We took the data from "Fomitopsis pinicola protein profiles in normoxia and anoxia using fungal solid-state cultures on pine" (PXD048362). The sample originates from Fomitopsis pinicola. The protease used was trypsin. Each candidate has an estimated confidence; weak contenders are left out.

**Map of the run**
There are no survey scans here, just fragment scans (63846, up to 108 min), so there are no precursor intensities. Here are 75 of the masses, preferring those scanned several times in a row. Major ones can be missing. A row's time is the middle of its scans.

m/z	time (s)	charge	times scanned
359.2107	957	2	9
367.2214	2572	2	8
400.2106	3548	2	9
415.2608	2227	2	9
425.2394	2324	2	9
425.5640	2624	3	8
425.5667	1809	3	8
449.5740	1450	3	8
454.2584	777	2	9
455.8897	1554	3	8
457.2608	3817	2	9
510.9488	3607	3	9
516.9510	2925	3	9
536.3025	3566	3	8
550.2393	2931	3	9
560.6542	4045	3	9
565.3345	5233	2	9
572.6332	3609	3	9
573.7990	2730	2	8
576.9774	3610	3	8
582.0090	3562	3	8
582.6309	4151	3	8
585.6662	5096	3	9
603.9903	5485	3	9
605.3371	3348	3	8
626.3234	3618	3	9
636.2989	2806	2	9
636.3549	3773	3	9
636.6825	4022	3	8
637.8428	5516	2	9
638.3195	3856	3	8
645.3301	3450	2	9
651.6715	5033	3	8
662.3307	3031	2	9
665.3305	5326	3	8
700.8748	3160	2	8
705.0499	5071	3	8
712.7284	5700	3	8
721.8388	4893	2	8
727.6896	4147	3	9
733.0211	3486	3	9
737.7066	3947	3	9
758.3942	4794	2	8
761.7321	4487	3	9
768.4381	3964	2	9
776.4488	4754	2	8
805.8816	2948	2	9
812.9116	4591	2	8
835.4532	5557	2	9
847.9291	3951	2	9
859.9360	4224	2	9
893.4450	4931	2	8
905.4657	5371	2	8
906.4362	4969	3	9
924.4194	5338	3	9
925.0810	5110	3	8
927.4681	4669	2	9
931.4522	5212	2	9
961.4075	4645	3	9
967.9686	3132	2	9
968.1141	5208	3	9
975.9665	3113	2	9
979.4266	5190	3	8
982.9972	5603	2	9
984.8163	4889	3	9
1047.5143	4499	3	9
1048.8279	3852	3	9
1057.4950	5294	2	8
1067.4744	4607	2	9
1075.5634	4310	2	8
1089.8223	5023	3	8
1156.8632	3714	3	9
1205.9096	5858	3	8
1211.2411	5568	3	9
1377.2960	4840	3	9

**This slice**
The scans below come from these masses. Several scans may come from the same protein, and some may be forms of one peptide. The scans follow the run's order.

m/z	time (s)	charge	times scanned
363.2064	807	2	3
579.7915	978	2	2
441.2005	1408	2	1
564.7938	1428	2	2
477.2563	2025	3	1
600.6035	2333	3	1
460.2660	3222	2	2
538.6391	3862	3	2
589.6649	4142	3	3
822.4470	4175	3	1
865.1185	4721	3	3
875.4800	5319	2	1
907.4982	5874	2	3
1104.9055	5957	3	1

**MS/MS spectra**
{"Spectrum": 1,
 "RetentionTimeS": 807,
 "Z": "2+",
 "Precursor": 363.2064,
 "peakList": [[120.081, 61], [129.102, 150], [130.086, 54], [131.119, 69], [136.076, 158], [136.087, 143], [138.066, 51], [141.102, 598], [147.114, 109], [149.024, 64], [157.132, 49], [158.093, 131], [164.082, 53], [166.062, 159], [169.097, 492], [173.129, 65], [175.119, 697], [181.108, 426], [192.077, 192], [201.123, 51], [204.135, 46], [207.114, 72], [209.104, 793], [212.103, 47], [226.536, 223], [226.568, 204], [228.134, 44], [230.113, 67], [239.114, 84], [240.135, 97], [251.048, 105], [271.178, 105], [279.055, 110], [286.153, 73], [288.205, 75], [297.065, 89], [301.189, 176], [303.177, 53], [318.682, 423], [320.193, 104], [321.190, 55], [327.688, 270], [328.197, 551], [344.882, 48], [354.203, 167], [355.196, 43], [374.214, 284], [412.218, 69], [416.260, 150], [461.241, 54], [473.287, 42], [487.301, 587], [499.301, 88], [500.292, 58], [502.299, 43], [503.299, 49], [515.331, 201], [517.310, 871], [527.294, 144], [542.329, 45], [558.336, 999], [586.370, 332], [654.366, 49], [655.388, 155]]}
Fragment matches: no ion series assigned
Proposed sequence: not identified

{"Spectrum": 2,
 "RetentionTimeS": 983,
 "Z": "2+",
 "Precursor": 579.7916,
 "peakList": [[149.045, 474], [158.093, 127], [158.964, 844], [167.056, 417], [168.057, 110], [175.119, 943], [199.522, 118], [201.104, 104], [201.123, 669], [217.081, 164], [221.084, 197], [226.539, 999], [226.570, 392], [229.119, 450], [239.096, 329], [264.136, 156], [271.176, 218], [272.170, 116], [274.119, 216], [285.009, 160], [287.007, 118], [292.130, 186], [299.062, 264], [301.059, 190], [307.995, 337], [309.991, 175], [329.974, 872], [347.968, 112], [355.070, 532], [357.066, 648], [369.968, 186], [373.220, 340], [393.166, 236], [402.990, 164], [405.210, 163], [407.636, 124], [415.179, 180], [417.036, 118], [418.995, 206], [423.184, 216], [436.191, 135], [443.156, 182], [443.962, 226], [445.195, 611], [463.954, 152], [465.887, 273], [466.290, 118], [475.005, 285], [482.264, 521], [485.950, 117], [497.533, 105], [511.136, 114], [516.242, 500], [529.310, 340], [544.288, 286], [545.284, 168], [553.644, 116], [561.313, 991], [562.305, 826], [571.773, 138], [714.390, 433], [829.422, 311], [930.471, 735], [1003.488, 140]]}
Fragment matches: 158.093 y1-NH3, 175.119 y1, 201.123 a2, 229.119 b2, 272.170 y2, 373.220 y3, 445.195 b4, 529.310 y5, 714.390 y7, 829.422 y8, 930.471 y9
Proposed sequence: VETDGQGVTPR
Conf.: 99%
Protein: Aminotransferase class I/classII large domain-containing protein (FOMPIDRAFT_1056176, S8DI93, Fomitopsis schrenkii)

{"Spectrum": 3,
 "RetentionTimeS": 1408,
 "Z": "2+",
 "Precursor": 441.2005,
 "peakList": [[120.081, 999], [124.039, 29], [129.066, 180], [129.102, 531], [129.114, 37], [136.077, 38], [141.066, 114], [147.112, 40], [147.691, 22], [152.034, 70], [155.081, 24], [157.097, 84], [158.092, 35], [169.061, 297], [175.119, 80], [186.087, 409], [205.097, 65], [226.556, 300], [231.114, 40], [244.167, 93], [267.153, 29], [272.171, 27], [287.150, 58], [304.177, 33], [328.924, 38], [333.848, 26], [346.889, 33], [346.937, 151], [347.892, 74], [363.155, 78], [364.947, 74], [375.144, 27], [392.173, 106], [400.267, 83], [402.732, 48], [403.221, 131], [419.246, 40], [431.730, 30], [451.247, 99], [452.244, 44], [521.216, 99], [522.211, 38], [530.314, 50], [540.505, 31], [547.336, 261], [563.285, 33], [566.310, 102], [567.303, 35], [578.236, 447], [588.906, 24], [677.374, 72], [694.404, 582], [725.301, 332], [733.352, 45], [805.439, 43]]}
Fragment matches: 120.081 F immonium, 129.102 a2, 129.114 R immonium, 157.097 b2, 158.092 y1-NH3, 175.119 y1, 205.097 int FG, 363.155 y6²⁺, 375.144 y3-NH3, 392.173 y3, 521.216 y4, 578.236 y5, 725.301 y6
Proposed sequence: GVFGEC(+57.02)GR
Conf.: 98%
Protein: Aminotransferase class I/classII large domain-containing protein (FOMPIDRAFT_1056176, S8DI93, Fomitopsis schrenkii)

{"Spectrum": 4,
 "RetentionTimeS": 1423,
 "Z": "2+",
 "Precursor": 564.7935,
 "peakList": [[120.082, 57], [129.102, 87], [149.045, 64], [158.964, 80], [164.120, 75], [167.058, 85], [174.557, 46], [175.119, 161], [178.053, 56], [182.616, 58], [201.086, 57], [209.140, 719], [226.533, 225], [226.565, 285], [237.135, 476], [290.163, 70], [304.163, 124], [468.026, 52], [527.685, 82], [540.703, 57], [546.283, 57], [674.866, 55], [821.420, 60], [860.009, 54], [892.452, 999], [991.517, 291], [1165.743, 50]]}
Fragment matches: 120.082 F immonium, 175.119 y1, 209.140 a2, 237.135 b2, 290.163 b3-H2O, 304.163 y2, 546.283 y4, 821.420 y6, 892.452 y7, 991.517 y8
Proposed sequence: HVAQFIEER
Conf.: 99%
Protein: Aminotransferase class I/classII large domain-containing protein (FOMPIDRAFT_1056176, S8DI93, Fomitopsis schrenkii)

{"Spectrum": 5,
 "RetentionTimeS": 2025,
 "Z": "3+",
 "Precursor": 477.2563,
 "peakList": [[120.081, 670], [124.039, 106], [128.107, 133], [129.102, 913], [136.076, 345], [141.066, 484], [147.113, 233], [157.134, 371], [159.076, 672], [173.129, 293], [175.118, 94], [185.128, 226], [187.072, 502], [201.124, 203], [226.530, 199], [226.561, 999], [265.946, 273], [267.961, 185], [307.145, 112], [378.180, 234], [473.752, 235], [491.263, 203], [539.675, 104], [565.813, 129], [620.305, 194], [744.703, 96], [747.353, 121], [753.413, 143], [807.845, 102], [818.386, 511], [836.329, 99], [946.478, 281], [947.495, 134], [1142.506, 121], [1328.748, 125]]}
Fragment matches: 129.102 y1-H2O, 147.113 y1, 159.076 a2, 187.072 b2, 473.752 y8²⁺, 565.813 y10²⁺, 747.353 y6, 818.386 y7, 946.478 y8
Proposed sequence: GELAIKADELNEK
Conf.: 99%
Protein: Aminotransferase class I/classII large domain-containing protein (FOMPIDRAFT_1056176, S8DI93, Fomitopsis schrenkii)

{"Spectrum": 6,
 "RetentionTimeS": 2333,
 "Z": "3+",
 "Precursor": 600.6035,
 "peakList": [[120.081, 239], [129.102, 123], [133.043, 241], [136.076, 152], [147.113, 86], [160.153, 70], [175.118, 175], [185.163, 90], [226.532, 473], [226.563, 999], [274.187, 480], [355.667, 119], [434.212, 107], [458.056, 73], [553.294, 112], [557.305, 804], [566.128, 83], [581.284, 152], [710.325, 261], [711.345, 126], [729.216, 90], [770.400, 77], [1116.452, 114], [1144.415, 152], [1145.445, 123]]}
Fragment matches: 120.081 F immonium, 133.043 C(cam) immonium, 136.076 Y immonium, 175.118 y1, 274.187 y2, 355.667 b6²⁺, 434.212 b4, 557.305 y5, 581.284 b5, 710.325 b6, 1144.415 b9
Proposed sequence: RGGYFEC(+57.02)C(+57.02)NVPADVR
Conf.: 99%
Protein: Aminotransferase class I/classII large domain-containing protein (FOMPIDRAFT_1056176, S8DI93, Fomitopsis schrenkii)

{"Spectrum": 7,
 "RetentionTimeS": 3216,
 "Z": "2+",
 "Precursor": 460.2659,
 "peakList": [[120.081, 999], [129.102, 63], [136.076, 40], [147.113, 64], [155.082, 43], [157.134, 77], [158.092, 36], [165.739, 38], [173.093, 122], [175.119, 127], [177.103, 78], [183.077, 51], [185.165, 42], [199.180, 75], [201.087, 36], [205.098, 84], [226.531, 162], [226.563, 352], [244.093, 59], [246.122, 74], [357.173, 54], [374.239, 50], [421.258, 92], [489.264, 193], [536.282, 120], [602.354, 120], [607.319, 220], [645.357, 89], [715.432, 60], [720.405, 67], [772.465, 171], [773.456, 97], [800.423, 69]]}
Fragment matches: 120.081 F immonium, 129.102 y1-H2O, 147.113 y1, 177.103 a2, 205.098 b2, 244.093 int DQ, 374.239 y3, 489.264 y4, 602.354 y5, 715.432 y6, 772.465 y7
Proposed sequence: FGLIDQVK
Conf.: 99%
Protein: RRM domain-containing protein (FOMPIDRAFT_1049739, S8E6Y3, Fomitopsis schrenkii)

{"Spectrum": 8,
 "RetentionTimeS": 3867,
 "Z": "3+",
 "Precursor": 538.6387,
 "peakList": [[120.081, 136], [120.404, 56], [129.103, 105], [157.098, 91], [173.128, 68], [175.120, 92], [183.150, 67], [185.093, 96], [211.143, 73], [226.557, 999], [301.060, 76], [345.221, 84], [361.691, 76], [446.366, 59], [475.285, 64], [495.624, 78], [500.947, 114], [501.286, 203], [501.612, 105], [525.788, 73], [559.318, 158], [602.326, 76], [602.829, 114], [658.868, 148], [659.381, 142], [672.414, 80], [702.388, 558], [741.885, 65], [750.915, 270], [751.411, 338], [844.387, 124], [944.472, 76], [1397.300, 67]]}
Fragment matches: 175.120 y1, 183.150 a2, 211.143 b2, 500.947 y13³⁺, 501.286 y13³⁺+i, 602.326 y10²⁺, 658.868 y11²⁺, 702.388 y12²⁺, 750.915 y13²⁺, 751.411 y13²⁺+i
Proposed sequence: LPSITDRPSLPYVR
Conf.: 90%
Protein: Putative monooxygenase (DAEQUDRAFT_724499, A0A165RTF9, Daedalea quercina)

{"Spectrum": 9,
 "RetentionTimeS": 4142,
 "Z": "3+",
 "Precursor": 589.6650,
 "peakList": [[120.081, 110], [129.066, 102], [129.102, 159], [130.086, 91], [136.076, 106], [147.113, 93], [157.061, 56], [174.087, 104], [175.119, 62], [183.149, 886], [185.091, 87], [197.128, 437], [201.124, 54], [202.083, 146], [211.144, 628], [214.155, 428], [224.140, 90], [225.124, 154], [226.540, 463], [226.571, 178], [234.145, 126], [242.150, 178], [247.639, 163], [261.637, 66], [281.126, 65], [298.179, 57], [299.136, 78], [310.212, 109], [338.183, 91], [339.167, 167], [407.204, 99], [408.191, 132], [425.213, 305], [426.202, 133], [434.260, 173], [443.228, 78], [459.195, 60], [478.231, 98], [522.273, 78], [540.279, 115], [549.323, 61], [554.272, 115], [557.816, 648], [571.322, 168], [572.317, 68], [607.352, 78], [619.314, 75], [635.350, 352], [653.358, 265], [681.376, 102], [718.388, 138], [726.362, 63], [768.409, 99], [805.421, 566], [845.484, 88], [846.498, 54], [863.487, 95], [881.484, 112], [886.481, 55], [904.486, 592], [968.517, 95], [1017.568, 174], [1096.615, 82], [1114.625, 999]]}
Fragment matches: 120.081 F immonium, 129.102 y1-H2O, 130.086 y1-NH3, 147.113 y1, 174.087 int NS-CO, 183.149 int PI-CO, 185.091 int SP, 201.124 int SI, 202.083 int NS, 211.144 int PI, 214.155 a2, 224.140 b2-H2O, 225.124 b2-NH3, 234.145 y2, 242.150 b2, 281.126 int NSP-H2O, 299.136 int NSP, 310.212 int PLV, 338.183 b3-H2O, 339.167 b3-NH3, 425.213 b4-H2O, 426.202 b4-NH3, 434.260 y4, 443.228 b4, 459.195 int SFHS, 522.273 b5-H2O, 540.279 b5, 557.816 y10²⁺, 571.322 y5, 635.350 b6-H2O, 653.358 b6, 681.376 int PLVSFH, 718.388 y6, 805.421 y7, 845.484 b8-H2O, 863.487 b8, 886.481 y8-H2O, 904.486 y8, 1017.568 y9, 1096.615 y10-H2O, 1114.625 y10
Proposed sequence: QLNSPIPLVSFHSISK
Conf.: 99%
Protein: Aminotransferase class I/classII large domain-containing protein (FOMPIDRAFT_1056176, S8DI93, Fomitopsis schrenkii)

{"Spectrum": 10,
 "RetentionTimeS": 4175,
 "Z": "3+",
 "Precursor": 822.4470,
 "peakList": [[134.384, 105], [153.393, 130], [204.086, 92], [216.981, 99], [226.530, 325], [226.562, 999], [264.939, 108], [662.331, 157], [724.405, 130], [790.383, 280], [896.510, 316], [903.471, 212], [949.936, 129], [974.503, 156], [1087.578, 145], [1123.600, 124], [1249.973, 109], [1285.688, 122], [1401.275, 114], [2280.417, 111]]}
Fragment matches: 662.331 y6, 790.383 y7, 896.510 b9, 903.471 y8, 974.503 y9, 1087.578 y10
Proposed sequence: IGWGKPSAVPSQVALAIQQSNASR
Conf.: 90%
Protein: RRM domain-containing protein (FOMPIDRAFT_1049739, S8E6Y3, Fomitopsis schrenkii)

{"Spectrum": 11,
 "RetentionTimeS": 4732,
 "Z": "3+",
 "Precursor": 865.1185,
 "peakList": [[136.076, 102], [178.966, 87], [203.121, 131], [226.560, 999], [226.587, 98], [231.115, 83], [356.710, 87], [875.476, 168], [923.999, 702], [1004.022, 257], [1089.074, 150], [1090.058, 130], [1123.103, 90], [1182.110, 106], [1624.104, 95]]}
Fragment matches: 203.121 a2, 231.115 b2, 875.476 y16²⁺, 923.999 y17²⁺, 1004.022 y18²⁺, 1089.074 y20²⁺, 1182.110 y22²⁺
Proposed sequence: MVSVGLC(+57.02)PPLSGQVGVDC(+57.02)LVRPPR
Conf.: 60%
Other possibilities: anything else - 40%
Protein: Aminotransferase class I/classII large domain-containing protein (FOMPIDRAFT_1056176, S8DI93, Fomitopsis schrenkii), if the peptide is right

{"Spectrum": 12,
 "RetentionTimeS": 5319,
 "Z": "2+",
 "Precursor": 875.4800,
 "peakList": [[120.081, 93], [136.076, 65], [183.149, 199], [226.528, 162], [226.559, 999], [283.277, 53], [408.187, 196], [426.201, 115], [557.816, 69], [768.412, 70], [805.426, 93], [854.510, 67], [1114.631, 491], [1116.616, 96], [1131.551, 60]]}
Against scan 9, this peptide measures about 17.03 Da lighter. Recurring here: scan 9's y7, y10 and y10²⁺. Moved by the same mass: that scan's b4 to 426.201.
Fragment matches: 120.081 F immonium, 408.187 b4-H2O, 426.201 b4, 557.816 y10²⁺, 805.426 y7, 1114.631 y10
Proposed sequence: (-17.03)-QLNSPIPLVSFHSISK
Conf.: 60%
Other possibilities: anything else - 40%
Protein: Aminotransferase class I/classII large domain-containing protein (FOMPIDRAFT_1056176, S8DI93, Fomitopsis schrenkii), if the peptide is right

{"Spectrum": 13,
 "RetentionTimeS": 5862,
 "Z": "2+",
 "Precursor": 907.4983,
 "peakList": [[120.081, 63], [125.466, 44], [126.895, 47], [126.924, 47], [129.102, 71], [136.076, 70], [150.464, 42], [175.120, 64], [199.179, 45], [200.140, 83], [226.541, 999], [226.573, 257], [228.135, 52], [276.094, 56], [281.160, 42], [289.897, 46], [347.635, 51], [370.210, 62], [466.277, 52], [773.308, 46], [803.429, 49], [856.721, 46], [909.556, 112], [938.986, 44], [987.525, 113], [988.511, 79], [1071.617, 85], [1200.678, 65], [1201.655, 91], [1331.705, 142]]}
Fragment matches: 136.076 Y immonium, 175.120 y1, 200.140 a2, 228.135 b2, 281.160 b3-H2O, 370.210 b4, 1071.617 y9, 1200.678 y10, 1331.705 y11
Proposed sequence: QVAALMEYPPLVDLVR
Conf.: 90%
Protein: Aminotransferase class I/classII large domain-containing protein (FOMPIDRAFT_1056176, S8DI93, Fomitopsis schrenkii)

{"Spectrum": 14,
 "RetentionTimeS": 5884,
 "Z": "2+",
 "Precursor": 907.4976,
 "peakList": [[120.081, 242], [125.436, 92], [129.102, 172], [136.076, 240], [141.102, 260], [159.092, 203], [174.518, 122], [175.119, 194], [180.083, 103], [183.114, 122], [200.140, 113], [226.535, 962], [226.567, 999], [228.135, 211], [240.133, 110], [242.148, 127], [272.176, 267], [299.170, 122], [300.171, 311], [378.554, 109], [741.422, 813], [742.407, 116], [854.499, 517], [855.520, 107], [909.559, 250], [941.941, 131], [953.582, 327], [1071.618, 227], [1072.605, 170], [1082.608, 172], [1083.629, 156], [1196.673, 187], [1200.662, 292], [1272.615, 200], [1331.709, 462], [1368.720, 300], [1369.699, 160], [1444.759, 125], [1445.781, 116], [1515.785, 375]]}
The same precursor as scan 13 and at about the same time. Shared peaks include that scan's b2, y1, y9, y10 and y11.
Fragment matches: 136.076 Y immonium, 175.119 y1, 200.140 a2, 228.135 b2, 299.170 b3, 1071.618 y9, 1200.662 y10, 1331.709 y11, 1444.759 y12
Proposed sequence: QVAALMEYPPLVDLVR
Conf.: 90%
Protein: Aminotransferase class I/classII large domain-containing protein (FOMPIDRAFT_1056176, S8DI93, Fomitopsis schrenkii)

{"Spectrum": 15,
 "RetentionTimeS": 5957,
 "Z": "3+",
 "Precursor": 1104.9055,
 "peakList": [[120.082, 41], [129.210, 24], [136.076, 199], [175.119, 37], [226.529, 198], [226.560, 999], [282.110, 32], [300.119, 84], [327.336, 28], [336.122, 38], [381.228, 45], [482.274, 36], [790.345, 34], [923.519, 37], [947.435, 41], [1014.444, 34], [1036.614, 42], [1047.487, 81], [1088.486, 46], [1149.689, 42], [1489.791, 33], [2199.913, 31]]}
Fragment matches: 120.082 F immonium, 136.076 Y immonium, 282.110 int PSD-H2O, 300.119 int PSD, 336.122 b3, 381.228 y3, 482.274 y4, 923.519 y8, 1036.614 y9, 1149.689 y10
Proposed sequence: DGYPSDPDEIFLTAGASAGVSLLLNTLITPHK
Conf.: 60%
Other possibilities: anything else - 40%
Protein: Aminotransferase class I/classII large domain-containing protein (FOMPIDRAFT_1056176, S8DI93, Fomitopsis schrenkii), if the peptide is right

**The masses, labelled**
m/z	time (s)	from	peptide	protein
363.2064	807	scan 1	unlabelled	-
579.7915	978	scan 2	VETDGQGVTPR	Aminotransferase class I/classII large domain-containing protein (S8DI93)
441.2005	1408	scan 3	GVFGEC(+57.02)GR	Aminotransferase class I/classII large domain-containing protein (S8DI93)
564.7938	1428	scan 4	HVAQFIEER	Aminotransferase class I/classII large domain-containing protein (S8DI93)
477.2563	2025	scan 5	GELAIKADELNEK	Aminotransferase class I/classII large domain-containing protein (S8DI93)
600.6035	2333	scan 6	RGGYFEC(+57.02)C(+57.02)NVPADVR	Aminotransferase class I/classII large domain-containing protein (S8DI93)
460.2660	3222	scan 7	FGLIDQVK	RRM domain-containing protein (S8E6Y3)
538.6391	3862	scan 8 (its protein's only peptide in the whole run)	LPSITDRPSLPYVR	Putative monooxygenase (A0A165RTF9) (rests on one peptide)
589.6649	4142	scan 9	QLNSPIPLVSFHSISK	Aminotransferase class I/classII large domain-containing protein (S8DI93)
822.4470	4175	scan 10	IGWGKPSAVPSQVALAIQQSNASR	RRM domain-containing protein (S8E6Y3)
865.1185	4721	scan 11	MVSVGLC(+57.02)PPLSGQVGVDC(+57.02)LVRPPR (uncertain)	Aminotransferase class I/classII large domain-containing protein (S8DI93), if the peptide is right
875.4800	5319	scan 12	(-17.03)-QLNSPIPLVSFHSISK (uncertain)	Aminotransferase class I/classII large domain-containing protein (S8DI93), if the peptide is right
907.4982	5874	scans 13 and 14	QVAALMEYPPLVDLVR	Aminotransferase class I/classII large domain-containing protein (S8DI93)
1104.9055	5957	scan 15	DGYPSDPDEIFLTAGASAGVSLLLNTLITPHK (uncertain)	Aminotransferase class I/classII large domain-containing protein (S8DI93), if the peptide is right

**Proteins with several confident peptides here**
- Scans 2, 3, 4, 5, 6, 9, 13 and 14: 7 peptides of Aminotransferase class I/classII large domain-containing protein (FOMPIDRAFT_1056176, S8DI93, Fomitopsis schrenkii). These scans cover residues 22-34, 72-87, 123-131, 212-222 and 283-321 of its 482 residues. Scans 11, 12 and 15 may belong here too.
- Scans 7 and 10: 2 peptides of RRM domain-containing protein (FOMPIDRAFT_1049739, S8E6Y3, Fomitopsis schrenkii). These scans cover residues 270-293 and 316-323 of its 670 residues.